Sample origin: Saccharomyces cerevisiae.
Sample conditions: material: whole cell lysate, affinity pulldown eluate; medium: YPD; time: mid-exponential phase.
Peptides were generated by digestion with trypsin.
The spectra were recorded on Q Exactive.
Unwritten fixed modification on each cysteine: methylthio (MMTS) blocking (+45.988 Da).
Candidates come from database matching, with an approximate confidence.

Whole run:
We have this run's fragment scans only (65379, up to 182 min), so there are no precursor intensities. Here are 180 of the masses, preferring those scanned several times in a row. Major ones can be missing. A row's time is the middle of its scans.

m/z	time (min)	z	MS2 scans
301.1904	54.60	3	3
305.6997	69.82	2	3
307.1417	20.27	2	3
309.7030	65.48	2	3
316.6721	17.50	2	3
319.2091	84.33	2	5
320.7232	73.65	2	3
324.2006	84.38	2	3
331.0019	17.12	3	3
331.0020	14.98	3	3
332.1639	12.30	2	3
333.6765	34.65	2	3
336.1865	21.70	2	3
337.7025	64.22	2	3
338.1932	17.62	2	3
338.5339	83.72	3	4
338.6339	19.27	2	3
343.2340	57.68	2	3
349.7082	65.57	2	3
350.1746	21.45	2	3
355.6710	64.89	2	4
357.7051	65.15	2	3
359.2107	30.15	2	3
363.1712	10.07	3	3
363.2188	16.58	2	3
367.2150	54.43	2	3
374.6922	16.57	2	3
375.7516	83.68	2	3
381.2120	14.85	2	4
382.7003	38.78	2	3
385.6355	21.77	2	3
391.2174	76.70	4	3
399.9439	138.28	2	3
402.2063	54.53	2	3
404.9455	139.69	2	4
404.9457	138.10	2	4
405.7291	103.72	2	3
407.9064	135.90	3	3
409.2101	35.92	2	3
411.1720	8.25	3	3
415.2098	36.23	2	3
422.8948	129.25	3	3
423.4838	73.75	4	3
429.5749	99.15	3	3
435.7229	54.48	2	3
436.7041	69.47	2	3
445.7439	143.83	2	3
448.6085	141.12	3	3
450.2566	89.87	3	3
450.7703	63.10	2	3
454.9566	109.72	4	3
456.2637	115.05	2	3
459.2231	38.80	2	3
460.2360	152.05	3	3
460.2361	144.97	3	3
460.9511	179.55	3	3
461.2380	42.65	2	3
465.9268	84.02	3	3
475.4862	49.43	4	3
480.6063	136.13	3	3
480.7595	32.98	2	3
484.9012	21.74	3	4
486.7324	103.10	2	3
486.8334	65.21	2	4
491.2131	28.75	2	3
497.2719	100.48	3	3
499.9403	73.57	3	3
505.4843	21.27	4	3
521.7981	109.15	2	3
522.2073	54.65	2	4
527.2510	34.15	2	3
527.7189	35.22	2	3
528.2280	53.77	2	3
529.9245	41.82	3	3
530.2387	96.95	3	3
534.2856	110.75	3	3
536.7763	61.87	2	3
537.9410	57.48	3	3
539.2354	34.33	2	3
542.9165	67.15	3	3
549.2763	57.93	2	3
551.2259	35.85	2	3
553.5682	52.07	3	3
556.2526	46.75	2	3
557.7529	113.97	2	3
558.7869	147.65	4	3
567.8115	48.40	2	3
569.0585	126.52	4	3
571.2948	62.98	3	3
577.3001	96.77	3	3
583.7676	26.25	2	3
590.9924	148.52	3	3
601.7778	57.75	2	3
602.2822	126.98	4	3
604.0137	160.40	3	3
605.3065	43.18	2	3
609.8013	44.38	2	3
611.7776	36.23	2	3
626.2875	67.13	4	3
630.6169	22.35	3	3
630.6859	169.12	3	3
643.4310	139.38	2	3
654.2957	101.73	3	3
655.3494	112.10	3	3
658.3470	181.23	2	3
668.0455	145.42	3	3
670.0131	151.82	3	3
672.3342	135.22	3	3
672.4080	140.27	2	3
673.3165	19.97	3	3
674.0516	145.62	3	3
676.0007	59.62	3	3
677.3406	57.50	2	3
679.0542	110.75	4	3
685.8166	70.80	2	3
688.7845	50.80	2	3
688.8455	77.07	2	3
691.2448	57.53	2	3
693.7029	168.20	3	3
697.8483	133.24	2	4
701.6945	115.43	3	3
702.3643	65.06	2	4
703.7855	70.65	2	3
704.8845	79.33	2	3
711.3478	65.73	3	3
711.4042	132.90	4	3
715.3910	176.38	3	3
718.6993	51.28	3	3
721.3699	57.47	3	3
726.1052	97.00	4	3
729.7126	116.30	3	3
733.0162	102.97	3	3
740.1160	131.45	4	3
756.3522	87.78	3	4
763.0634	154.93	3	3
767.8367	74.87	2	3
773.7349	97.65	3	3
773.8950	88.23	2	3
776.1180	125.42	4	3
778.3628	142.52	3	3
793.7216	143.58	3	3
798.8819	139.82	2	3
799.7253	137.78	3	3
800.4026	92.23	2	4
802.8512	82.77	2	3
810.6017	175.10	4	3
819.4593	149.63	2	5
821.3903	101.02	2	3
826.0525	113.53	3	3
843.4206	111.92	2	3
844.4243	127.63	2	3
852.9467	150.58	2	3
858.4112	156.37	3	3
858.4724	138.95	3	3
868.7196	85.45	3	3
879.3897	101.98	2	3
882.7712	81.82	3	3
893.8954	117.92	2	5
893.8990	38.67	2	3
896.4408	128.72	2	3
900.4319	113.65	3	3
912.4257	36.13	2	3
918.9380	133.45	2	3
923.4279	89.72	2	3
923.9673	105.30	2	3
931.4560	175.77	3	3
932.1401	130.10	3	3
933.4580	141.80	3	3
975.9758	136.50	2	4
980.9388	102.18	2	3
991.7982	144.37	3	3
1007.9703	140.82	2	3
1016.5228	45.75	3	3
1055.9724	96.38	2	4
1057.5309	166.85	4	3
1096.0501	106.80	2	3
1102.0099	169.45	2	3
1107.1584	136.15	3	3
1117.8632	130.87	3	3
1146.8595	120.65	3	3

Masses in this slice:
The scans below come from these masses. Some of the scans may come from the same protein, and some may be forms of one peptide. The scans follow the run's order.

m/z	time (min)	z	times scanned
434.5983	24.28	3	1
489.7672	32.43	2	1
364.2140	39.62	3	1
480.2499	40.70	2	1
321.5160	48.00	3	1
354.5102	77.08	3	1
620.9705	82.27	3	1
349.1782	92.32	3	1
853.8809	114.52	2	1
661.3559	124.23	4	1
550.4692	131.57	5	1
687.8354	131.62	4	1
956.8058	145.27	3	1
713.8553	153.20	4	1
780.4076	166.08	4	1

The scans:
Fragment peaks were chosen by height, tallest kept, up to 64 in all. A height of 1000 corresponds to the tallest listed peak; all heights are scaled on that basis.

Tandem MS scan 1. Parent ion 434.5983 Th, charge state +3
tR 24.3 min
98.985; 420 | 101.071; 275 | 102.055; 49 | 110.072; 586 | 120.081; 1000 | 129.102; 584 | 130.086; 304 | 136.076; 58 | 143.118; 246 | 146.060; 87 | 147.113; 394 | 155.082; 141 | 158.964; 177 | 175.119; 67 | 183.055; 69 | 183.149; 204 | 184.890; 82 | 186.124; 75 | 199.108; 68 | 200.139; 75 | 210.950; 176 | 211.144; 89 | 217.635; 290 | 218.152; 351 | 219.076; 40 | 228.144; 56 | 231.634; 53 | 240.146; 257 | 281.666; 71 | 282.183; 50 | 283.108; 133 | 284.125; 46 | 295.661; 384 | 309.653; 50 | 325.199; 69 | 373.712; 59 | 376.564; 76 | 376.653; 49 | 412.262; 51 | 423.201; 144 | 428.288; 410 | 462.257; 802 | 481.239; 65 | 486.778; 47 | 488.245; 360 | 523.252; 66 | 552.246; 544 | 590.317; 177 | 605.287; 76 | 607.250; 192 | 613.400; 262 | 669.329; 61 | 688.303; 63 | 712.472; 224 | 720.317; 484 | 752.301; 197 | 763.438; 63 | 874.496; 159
Interpretation: RAPHQVGKPIAK
Estimated probability: 0.99
From: Acetyl-CoA hydrolase (ACH1, P32316)
Annotation: y1 = 147.113; y2 = 218.152; y4 = 428.288; y6 = 613.400; y7 = 712.472; b2 = 228.144; b3 = 325.199; b4 = 462.257; b4²⁺ = 231.634; b5 = 590.317; b5²⁺ = 295.661; b7²⁺ = 373.712; b8 = 874.496; y1-H2O = 129.102; y1-NH3 = 130.086; y2-H2O = 200.139; y8-NH3²⁺ = 412.262; internal PIA = 282.183; immonium Q = 101.071; immonium H = 110.072

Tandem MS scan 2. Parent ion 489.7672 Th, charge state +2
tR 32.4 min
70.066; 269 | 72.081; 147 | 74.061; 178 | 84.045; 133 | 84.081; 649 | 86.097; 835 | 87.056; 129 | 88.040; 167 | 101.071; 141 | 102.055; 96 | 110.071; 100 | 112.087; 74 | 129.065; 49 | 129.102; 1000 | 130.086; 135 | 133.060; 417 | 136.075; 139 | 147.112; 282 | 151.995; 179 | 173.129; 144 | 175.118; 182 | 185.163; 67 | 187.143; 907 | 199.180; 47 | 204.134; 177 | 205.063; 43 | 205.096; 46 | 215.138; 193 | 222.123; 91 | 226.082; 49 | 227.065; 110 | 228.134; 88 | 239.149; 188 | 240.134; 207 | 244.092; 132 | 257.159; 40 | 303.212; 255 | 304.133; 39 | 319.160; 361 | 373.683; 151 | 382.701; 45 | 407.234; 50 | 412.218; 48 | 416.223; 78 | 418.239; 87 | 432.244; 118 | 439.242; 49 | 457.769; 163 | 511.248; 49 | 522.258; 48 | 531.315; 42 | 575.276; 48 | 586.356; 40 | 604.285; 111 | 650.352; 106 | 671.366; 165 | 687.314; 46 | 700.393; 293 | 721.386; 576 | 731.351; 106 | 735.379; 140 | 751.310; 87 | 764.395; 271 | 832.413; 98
Interpretation: TLNKDM[+15.9949]LK
Estimated probability: 0.99
From: Pleiotropic ABC efflux transporter of multiple drugs (PDR5, P33302)
Annotation: y1 = 147.112; y3 = 407.234; y4 = 522.258; y5 = 650.352; y6 = 764.395; y6²⁺ = 382.701; y7²⁺ = 439.242; b2 = 215.138; b7 = 832.413; y1-H2O = 129.102; y1-NH3 = 130.086; y5-CH4SO = 586.356; y6-CH4SO = 700.393; a1 = 74.061; a2 = 187.143; parent-CH4SO²⁺ = 457.769; immonium K-NH3 = 84.081; immonium L/I = 86.097; immonium N = 87.056; immonium D = 88.040

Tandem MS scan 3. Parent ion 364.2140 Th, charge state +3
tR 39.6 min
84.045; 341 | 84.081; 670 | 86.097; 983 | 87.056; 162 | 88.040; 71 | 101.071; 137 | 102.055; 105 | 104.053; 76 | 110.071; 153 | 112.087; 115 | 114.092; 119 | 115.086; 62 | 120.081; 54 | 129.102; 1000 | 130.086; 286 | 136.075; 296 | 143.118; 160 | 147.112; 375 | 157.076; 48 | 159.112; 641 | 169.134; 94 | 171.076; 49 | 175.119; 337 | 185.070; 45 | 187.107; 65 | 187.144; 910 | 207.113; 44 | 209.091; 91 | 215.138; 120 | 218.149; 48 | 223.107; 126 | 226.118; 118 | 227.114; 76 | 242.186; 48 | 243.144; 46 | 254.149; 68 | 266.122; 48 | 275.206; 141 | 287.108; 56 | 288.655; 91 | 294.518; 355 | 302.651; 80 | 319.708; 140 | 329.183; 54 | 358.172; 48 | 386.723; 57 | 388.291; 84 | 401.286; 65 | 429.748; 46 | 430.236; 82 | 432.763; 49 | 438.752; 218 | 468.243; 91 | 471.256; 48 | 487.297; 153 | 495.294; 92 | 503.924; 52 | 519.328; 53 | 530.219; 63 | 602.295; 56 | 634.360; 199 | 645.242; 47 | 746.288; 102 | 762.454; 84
Against scan 2, the neutral mass is about 112.10 Da heavier. Recurring here: scan 2's b2 and y1. Shifted by that mass, divided by the ion's charge: scan 2's y3 to 519.328 (y4 here), y4 to 634.360 (y5 here), y5 to 762.454 (y6 here), y6²⁺ to 438.752 (y7²⁺ here), y7²⁺ to 495.294 (y8²⁺ here).
Interpretation: TLNKDMLKK
Estimated probability: 0.99
From: Pleiotropic ABC efflux transporter of multiple drugs (PDR5, P33302)
Annotation: y1 = 147.112; y2 = 275.206; y3 = 388.291; y4 = 519.328; y5 = 634.360; y6 = 762.454; y7²⁺ = 438.752; y8²⁺ = 495.294; b2 = 215.138; b3 = 329.183; y1-H2O = 129.102; y1-NH3 = 130.086; y7-H2O²⁺ = 429.748; y7-NH3²⁺ = 430.236; a2 = 187.144; internal NKD = 358.172; internal LNKD = 471.256; immonium K-NH3 = 84.081; immonium L/I = 86.097; immonium N = 87.056; immonium D = 88.040; immonium M = 104.053

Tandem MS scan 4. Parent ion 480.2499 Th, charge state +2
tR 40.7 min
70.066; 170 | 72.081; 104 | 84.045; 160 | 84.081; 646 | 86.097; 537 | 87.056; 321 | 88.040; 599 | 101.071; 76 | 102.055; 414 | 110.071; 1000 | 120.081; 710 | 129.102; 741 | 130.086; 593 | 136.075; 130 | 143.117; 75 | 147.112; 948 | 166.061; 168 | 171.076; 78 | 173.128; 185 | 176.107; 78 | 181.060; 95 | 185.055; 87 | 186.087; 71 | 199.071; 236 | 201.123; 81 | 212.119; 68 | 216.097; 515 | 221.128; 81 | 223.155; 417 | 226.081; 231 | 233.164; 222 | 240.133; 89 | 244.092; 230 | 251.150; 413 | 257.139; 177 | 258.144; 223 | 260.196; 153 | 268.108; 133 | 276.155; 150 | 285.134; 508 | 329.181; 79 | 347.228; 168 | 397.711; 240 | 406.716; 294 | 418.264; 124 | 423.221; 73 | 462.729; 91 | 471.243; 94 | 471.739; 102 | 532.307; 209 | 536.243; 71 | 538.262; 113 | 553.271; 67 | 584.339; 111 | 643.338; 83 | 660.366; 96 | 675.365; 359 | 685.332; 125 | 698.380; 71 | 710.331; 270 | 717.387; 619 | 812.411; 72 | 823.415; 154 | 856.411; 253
Interpretation: FHTNLAEK
Estimated probability: 0.99
From: Acetyl-CoA hydrolase (ACH1, P32316)
Annotation: y1 = 147.112; y2 = 276.155; y6 = 675.365; y7²⁺ = 406.716; b2 = 285.134; y1-H2O = 129.102; y1-NH3 = 130.086; y2-H2O = 258.144; y3-H2O = 329.181; y7-H2O²⁺ = 397.711; a2 = 257.139; parent-H2O²⁺ = 471.243; parent-NH3²⁺ = 471.739; immonium E-H2O = 84.045; immonium K-NH3 = 84.081; immonium L/I = 86.097; immonium N = 87.056; immonium E = 102.055; immonium H = 110.071; immonium F = 120.081
Probably mixed in: HLTGEFEK/2 at m/z 480.74, with b2 = 251.150; y3 = 423.221; b5 = 538.262; b6 = 685.332; y6 = 710.331; y7 = 823.415

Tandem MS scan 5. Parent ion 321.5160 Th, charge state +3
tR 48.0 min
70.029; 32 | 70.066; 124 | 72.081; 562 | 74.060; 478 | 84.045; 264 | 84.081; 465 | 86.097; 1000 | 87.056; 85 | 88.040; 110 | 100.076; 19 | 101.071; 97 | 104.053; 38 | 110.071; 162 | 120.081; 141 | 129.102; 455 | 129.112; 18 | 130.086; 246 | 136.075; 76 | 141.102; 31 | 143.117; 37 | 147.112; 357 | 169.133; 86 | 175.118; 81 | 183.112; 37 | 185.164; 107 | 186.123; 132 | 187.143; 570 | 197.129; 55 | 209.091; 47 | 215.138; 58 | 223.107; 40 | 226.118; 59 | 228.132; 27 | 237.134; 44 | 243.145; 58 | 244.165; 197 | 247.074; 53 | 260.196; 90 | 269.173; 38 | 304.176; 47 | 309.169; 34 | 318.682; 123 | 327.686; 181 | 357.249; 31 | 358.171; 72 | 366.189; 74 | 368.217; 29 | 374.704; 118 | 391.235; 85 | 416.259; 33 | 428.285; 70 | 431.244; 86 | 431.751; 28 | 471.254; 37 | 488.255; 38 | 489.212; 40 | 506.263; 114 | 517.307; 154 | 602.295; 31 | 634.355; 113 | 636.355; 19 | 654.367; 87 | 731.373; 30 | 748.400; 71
Compared with scan 2, this peptide measures about 15.99 Da lighter. Recurring here: that scan's b2 and y1. Moved by the same mass, divided by the ion's charge: scan 2's y3 to 391.235, y4 to 506.263, y5 to 634.355, y6 to 748.400, y6²⁺ to 374.704.
Interpretation: TLNKDMLK
Estimated probability: 0.99
From: Pleiotropic ABC efflux transporter of multiple drugs (PDR5, P33302)
Annotation: y1 = 147.112; y1²⁺ = 74.060; y2 = 260.196; y3 = 391.235; y4 = 506.263; y5 = 634.355; y6 = 748.400; y6²⁺ = 374.704; y7²⁺ = 431.244; b2 = 215.138; y1-H2O = 129.102; y1-NH3 = 130.086; y4-H2O = 488.255; y5-NH3²⁺ = 309.169; y6-NH3 = 731.373; y6-NH3²⁺ = 366.189; b2-H2O = 197.129; a2 = 187.143; internal LN = 228.132; internal NK = 243.145; internal DM = 247.074; internal NKD = 358.171; internal LNKD = 471.254; internal NKDM = 489.212; immonium K-NH3 = 84.081; immonium L/I = 86.097; immonium N = 87.056; immonium D = 88.040; immonium M = 104.053

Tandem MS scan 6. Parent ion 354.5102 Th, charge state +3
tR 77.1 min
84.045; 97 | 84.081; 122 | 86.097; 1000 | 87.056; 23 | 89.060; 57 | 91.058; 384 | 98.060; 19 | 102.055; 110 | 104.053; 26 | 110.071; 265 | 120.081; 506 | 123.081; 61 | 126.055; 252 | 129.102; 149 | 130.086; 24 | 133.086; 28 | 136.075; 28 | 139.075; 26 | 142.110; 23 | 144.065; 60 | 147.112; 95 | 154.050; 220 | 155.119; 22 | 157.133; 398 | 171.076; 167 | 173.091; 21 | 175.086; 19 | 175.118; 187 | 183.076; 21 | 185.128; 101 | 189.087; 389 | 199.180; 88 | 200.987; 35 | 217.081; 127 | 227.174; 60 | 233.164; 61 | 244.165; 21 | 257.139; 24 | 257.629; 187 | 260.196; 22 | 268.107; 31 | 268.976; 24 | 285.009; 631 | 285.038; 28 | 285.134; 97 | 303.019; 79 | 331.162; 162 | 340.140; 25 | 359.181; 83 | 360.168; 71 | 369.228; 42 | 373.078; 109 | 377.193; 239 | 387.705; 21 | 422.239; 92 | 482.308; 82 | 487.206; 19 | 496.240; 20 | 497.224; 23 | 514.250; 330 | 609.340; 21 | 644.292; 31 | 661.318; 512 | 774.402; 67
Interpretation: SEAIFHW[+15.9949]R
Estimated probability: 0.75
From: Pleiotropic ABC efflux transporter of multiple drugs (PDR5, P33302) (or a close relative), if the peptide is right
Annotation: y1 = 175.118; y2 = 377.193; y3 = 514.250; y3²⁺ = 257.629; y4 = 661.318; y4²⁺ = 331.162; y5 = 774.402; y5²⁺ = 387.705; b2 = 217.081; y2-H2O = 359.181; y2-NH3 = 360.168; y3-H2O = 496.240; y3-NH3 = 497.224; y4-NH3 = 644.292; a2 = 189.087; internal AI-CO = 157.133; internal AI = 185.128; internal FH-CO = 257.139; internal FH = 285.134; internal HW[+15.9949] = 340.140; internal FHW[+15.9949] = 487.206; immonium E-H2O = 84.045; immonium L/I = 86.097; immonium E = 102.055; immonium H = 110.071; immonium F = 120.081

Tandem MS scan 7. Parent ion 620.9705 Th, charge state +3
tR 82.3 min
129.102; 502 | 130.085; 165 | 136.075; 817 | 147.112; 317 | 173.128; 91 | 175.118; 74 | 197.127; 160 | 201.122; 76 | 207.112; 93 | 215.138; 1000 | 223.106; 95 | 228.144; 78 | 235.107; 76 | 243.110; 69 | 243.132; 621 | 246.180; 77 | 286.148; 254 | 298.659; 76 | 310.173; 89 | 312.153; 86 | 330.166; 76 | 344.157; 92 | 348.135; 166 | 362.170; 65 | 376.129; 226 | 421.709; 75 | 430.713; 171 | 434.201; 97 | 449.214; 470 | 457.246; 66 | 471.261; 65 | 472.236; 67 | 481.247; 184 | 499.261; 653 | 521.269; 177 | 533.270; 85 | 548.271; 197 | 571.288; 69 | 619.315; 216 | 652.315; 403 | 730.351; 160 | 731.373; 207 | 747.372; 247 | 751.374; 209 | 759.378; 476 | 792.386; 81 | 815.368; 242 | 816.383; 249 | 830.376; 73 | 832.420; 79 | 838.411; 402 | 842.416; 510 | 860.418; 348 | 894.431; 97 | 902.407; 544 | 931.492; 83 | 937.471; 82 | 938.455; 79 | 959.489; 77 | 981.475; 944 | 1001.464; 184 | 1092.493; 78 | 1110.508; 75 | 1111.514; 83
Interpretation: ARPSSPYTVSYMM[+15.9949]QVK
Estimated probability: 0.95
From: Pleiotropic ABC efflux transporter of multiple drugs (PDR5, P33302)
Annotation: y1 = 147.112; y2 = 246.180; y4 = 521.269; y5 = 652.315; y6 = 815.368; y7 = 902.407; y8 = 1001.464; b2 = 228.144; b5 = 499.261; b6²⁺ = 298.659; b7 = 759.378; b8 = 860.418; b8²⁺ = 430.713; b9 = 959.489; y1-H2O = 129.102; y1-NH3 = 130.085; y6-CH4SO = 751.374; y7-CH4SO = 838.411; y8-CH4SO = 937.471; b5-H2O = 481.247; b8-H2O = 842.416; b8-H2O²⁺ = 421.709; a5 = 471.261; a9 = 931.492; internal PYT-H2O = 344.157; internal PYT = 362.170; internal PYTVS = 548.271; immonium Y = 136.075

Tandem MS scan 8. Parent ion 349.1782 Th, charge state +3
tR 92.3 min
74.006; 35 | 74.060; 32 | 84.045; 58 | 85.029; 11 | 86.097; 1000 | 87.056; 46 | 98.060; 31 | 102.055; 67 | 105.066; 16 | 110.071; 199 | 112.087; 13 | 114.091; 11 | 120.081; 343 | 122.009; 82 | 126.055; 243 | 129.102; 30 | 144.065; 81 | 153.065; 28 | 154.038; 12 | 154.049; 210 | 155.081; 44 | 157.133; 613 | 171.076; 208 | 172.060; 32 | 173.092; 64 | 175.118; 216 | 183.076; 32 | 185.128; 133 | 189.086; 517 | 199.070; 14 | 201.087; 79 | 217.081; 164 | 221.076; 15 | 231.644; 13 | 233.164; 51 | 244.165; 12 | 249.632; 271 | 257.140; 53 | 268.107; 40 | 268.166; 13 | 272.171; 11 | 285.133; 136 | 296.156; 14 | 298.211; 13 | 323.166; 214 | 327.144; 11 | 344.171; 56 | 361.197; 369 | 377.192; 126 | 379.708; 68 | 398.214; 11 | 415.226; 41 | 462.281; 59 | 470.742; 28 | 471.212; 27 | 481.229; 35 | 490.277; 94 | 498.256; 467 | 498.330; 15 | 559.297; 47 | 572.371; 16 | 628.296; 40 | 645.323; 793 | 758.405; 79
Interpretation: SEAIFHWR
Estimated probability: 0.99
From: Pleiotropic ABC efflux transporter of multiple drugs (PDR5, P33302) (or a close relative)
Annotation: y1 = 175.118; y2 = 361.197; y3 = 498.256; y3²⁺ = 249.632; y4 = 645.323; y4²⁺ = 323.166; y5 = 758.405; y5²⁺ = 379.708; y6²⁺ = 415.226; b2 = 217.081; y2-NH3 = 344.171; y3-NH3 = 481.229; y4-NH3 = 628.296; y7-H2O²⁺ = 470.742; b2-H2O = 199.070; a2 = 189.086; internal AI-CO = 157.133; internal EA-CO = 173.092; internal EA-H2O = 183.076; internal AI = 185.128; internal EA = 201.087; internal FH-CO = 257.140; internal FH = 285.133; internal FHW = 471.212; immonium E-H2O = 84.045; immonium L/I = 86.097; immonium E = 102.055; immonium H = 110.071; immonium R-NH3 = 112.087; immonium F = 120.081

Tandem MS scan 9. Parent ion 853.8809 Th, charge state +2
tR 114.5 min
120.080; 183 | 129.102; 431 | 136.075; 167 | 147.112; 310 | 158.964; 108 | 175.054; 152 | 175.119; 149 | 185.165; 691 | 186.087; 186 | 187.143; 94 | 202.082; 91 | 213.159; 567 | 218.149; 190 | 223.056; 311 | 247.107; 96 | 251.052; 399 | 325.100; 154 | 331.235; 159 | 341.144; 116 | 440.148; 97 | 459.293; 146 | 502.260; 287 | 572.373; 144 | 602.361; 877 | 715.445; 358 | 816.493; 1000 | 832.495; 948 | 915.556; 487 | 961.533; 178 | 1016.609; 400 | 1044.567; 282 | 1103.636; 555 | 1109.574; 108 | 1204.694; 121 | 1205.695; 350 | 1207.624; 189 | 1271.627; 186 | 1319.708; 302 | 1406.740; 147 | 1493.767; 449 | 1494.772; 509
Interpretation: TCGQYM[+15.9949]EPYLQLAK
Estimated probability: 0.99
From: Pleiotropic ABC efflux transporter of multiple drugs (PDR5, P33302)
Annotation: y1 = 147.112; y2 = 218.149; y3 = 331.235; y4 = 459.293; y5 = 572.373; y7 = 832.495; y8 = 961.533; y10 = 1271.627; b2 = 251.052; y1-H2O = 129.102; y9-CH4SO = 1044.567; a2 = 223.056; internal YM[+15.9949]E = 440.148; immonium Y = 136.075

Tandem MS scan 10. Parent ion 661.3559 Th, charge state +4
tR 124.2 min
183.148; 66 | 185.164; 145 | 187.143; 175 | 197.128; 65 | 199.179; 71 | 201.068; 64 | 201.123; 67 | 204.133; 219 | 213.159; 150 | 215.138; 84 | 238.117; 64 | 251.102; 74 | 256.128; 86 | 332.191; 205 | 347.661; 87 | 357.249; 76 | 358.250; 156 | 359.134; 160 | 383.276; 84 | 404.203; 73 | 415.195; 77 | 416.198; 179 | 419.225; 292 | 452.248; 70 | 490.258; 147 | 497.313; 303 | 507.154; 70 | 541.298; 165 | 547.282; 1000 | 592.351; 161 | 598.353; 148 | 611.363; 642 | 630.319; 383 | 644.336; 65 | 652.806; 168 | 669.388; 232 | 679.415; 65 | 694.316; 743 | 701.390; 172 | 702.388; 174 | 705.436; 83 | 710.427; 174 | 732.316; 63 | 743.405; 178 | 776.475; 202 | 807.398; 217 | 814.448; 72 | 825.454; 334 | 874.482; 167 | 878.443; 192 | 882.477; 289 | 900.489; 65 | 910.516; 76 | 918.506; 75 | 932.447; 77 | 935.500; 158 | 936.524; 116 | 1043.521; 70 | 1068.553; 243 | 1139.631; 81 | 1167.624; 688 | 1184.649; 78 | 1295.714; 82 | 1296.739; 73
Interpretation: RILNNVDGWVKPGTLTALM[+15.9949]GASGAGK
Estimated probability: 0.99
From: Pleiotropic ABC efflux transporter of multiple drugs (PDR5, P33302) (or a close relative)
Annotation: y2 = 204.133; y4 = 332.191; y5 = 419.225; y6 = 490.258; y7 = 547.282; y8 = 694.316; y8²⁺ = 347.661; y9 = 807.398; y9²⁺ = 404.203; y10 = 878.443; b3 = 383.276; b4 = 497.313; b5 = 611.363; b6 = 710.427; b7 = 825.454; b8 = 882.477; b9 = 1068.553; b10 = 1167.624; b11 = 1295.714; b17²⁺ = 918.506; y8-CH4SO = 630.319; y9-CH4SO = 743.405; b16-NH3²⁺ = 874.482; a10 = 1139.631; internal TL-CO = 187.143; internal TL-H2O = 197.128; internal TL = 215.138; internal PGT-H2O = 238.117; internal PGT = 256.128; internal DGW = 359.134; internal PGTLTA = 541.298

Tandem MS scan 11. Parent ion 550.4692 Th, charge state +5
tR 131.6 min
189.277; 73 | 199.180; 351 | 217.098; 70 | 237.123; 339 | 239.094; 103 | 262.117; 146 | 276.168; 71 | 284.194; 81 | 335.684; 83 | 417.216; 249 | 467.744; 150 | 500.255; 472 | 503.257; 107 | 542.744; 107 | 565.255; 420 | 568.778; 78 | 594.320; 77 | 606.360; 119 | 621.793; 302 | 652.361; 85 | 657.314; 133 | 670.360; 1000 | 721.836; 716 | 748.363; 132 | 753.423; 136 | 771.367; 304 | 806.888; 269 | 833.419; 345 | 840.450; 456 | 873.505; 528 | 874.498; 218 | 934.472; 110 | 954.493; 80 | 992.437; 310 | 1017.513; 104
Interpretation: GVDRESYANHLAEVAMATYGLSHTR
Estimated probability: 0.99
From: Pleiotropic ABC efflux transporter of multiple drugs (PDR5, P33302)
Annotation: y2 = 276.168; y4 = 500.255; y6 = 670.360; y6²⁺ = 335.684; y7 = 833.419; y7²⁺ = 417.216; y8 = 934.472; y8²⁺ = 467.744; y9²⁺ = 503.257; y10²⁺ = 568.778; b9 = 992.437; b10²⁺ = 565.255; b11²⁺ = 621.793; b12²⁺ = 657.314; b13²⁺ = 721.836; b14²⁺ = 771.367; b15²⁺ = 806.888; y6-H2O = 652.361

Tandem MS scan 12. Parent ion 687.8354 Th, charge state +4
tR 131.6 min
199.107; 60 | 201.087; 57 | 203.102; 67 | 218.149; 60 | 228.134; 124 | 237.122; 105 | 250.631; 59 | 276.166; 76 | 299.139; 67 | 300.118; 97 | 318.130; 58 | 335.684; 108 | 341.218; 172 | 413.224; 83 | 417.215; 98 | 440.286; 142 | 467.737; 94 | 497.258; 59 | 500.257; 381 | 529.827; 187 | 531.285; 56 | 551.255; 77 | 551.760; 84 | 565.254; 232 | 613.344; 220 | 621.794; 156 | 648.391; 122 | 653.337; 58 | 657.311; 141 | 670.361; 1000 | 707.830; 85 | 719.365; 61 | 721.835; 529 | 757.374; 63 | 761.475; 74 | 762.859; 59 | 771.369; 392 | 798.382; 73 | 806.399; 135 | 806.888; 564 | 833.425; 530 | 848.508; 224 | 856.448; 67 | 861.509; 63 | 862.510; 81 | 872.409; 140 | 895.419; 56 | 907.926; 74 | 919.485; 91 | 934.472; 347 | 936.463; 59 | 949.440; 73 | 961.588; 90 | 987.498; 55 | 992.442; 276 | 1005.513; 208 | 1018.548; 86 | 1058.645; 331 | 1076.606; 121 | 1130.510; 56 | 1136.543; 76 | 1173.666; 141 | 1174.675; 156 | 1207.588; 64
The same neutral mass as scan 11, in a different charge state and at about the same time. Shared peaks include that scan's y2, y4, y6, y6²⁺, y7, y7²⁺, y8 and y8²⁺.
Interpretation: GVDRESYANHLAEVAMATYGLSHTR
Estimated probability: 0.99
From: Pleiotropic ABC efflux transporter of multiple drugs (PDR5, P33302)
Annotation: y2 = 276.166; y3 = 413.224; y4 = 500.257; y4²⁺ = 250.631; y5 = 613.344; y6 = 670.361; y6²⁺ = 335.684; y7 = 833.425; y7²⁺ = 417.215; y8 = 934.472; y8²⁺ = 467.737; y9 = 1005.513; y10 = 1136.543; y11 = 1207.588; b9 = 992.442; b10²⁺ = 565.254; b11²⁺ = 621.794; b12²⁺ = 657.311; b13²⁺ = 721.835; b14²⁺ = 771.369; b15²⁺ = 806.888; b16²⁺ = 872.409; b17²⁺ = 907.926; y6-NH3 = 653.337; y9-H2O = 987.498; b14-NH3²⁺ = 762.859; b15-NH3²⁺ = 798.382; b18-H2O²⁺ = 949.440; internal AE = 201.087

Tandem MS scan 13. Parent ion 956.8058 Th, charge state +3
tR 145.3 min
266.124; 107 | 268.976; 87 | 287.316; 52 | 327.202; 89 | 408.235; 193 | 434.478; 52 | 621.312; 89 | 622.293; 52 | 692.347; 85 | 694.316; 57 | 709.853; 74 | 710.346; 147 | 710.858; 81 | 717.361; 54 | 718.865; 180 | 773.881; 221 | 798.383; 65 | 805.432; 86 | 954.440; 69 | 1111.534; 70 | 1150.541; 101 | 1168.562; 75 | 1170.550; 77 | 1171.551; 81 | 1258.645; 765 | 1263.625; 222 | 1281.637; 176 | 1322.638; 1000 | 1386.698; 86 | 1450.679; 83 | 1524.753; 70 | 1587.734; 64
Interpretation: LANHGQAILCTIHQPSAILM[+15.9949]QEFDR
Estimated probability: 0.90
From: Pleiotropic ABC efflux transporter of multiple drugs (PDR5, P33302)
Annotation: y5 = 694.316; y7 = 954.440; y11 = 1322.638; y12 = 1450.679; y13 = 1587.734; b6 = 621.312; b7 = 692.347; b8 = 805.432; b11 = 1168.562; b12 = 1281.637; b13²⁺ = 709.853; b14²⁺ = 773.881; y11-CH4SO = 1258.645; y12-CH4SO = 1386.698; b11-H2O = 1150.541; b12-H2O = 1263.625; internal HQ = 266.124

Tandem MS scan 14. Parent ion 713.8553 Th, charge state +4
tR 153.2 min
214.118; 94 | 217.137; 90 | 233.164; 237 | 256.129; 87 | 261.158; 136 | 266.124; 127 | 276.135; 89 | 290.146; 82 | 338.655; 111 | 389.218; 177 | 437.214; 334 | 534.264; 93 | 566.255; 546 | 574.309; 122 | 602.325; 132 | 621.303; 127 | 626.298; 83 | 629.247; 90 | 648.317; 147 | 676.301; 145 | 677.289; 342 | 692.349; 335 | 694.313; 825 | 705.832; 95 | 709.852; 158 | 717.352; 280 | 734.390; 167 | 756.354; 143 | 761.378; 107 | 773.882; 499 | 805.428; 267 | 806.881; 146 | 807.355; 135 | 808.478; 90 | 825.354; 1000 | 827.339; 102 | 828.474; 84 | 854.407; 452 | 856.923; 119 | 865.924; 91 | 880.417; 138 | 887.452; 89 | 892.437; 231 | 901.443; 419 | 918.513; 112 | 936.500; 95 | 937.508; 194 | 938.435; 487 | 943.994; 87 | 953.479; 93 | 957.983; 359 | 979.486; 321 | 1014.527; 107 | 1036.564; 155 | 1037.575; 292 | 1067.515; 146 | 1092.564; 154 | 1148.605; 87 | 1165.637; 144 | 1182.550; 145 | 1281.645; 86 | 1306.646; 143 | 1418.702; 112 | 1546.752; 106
Compared with scan 13, the neutral mass is about 16.00 Da lighter. The peaks in common include that scan's b6, b7, b8, b12, b13²⁺, b14²⁺ and y5. Shifted by that mass: that scan's y7 to 938.435, y11 to 1306.646.
Interpretation: LANHGQAILCTIHQPSAILMQEFDR
Estimated probability: 0.99
From: Pleiotropic ABC efflux transporter of multiple drugs (PDR5, P33302)
Annotation: y2 = 290.146; y3 = 437.214; y4 = 566.255; y5 = 694.313; y6 = 825.354; y7 = 938.435; y11 = 1306.646; b6 = 621.303; b7 = 692.349; b8 = 805.428; b9 = 918.513; b10 = 1067.515; b10²⁺ = 534.264; b12 = 1281.645; b13 = 1418.702; b13²⁺ = 709.852; b14 = 1546.752; b14²⁺ = 773.882; b16²⁺ = 865.924; b17²⁺ = 901.443; b18²⁺ = 957.983; b19²⁺ = 1014.527; y5-H2O = 676.301; y5-NH3 = 677.289; y5-H2O²⁺ = 338.655; b16-H2O²⁺ = 856.923; b17-H2O²⁺ = 892.437; internal PSA = 256.129; internal HQ = 266.124

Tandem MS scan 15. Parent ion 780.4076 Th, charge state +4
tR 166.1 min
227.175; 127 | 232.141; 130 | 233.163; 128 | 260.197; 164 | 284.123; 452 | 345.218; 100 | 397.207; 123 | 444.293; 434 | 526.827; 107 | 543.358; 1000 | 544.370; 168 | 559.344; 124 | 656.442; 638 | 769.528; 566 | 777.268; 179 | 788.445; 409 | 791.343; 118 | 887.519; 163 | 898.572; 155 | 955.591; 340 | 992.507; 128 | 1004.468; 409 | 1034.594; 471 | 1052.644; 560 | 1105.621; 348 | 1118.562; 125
Interpretation: SKETNTFQILKPMDGCLNPGELLVVLGR
Estimated probability: 0.90
From: Pleiotropic ABC efflux transporter of multiple drugs (PDR5, P33302)
Annotation: y2 = 232.141; y3 = 345.218; y4 = 444.293; y5 = 543.358; y6 = 656.442; y7 = 769.528; y8 = 898.572; y9 = 955.591; y10 = 1052.644; y10²⁺ = 526.827; b7-NH3 = 791.343; internal IL = 227.175; internal PGE = 284.123; internal PGEL = 397.207

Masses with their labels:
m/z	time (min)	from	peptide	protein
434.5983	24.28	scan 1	RAPHQVGKPIAK	ACH1
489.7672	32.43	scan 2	TLNKDM[+15.9949]LK	PDR5
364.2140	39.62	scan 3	TLNKDMLKK	PDR5
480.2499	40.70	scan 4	FHTNLAEK	ACH1
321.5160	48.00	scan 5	TLNKDMLK	PDR5
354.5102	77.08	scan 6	SEAIFHW[+15.9949]R (uncertain)	PDR5 (or a close relative), if the peptide is right
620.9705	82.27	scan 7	ARPSSPYTVSYMM[+15.9949]QVK	PDR5
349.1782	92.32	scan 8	SEAIFHWR	PDR5 (or a close relative)
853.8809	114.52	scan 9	TCGQYM[+15.9949]EPYLQLAK	PDR5
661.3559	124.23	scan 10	RILNNVDGWVKPGTLTALM[+15.9949]GASGAGK	PDR5 (or a close relative)
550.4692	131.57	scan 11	GVDRESYANHLAEVAMATYGLSHTR	PDR5
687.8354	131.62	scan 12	GVDRESYANHLAEVAMATYGLSHTR	PDR5
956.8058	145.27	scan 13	LANHGQAILCTIHQPSAILM[+15.9949]QEFDR	PDR5
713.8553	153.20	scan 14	LANHGQAILCTIHQPSAILMQEFDR	PDR5
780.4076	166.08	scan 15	SKETNTFQILKPMDGCLNPGELLVVLGR	PDR5

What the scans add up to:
- Scans 1 and 4: 2 peptides of Acetyl-CoA hydrolase (ACH1, P32316). These scans cover residues 93-104 and 507-514 of its 526 residues.
- Scans 2, 3, 5, 7, 8, 9, 10, 11, 12, 13, 14 and 15: 9 peptides of Pleiotropic ABC efflux transporter of multiple drugs (PDR5, P33302). These scans cover residues 167-194, 273-297, 428-436, 491-506, 865-872, 886-911, 1056-1080 and 1426-1439 of its 1511 residues. 2 of the peptides could also come from a close relative. Scan 6 may belong here too.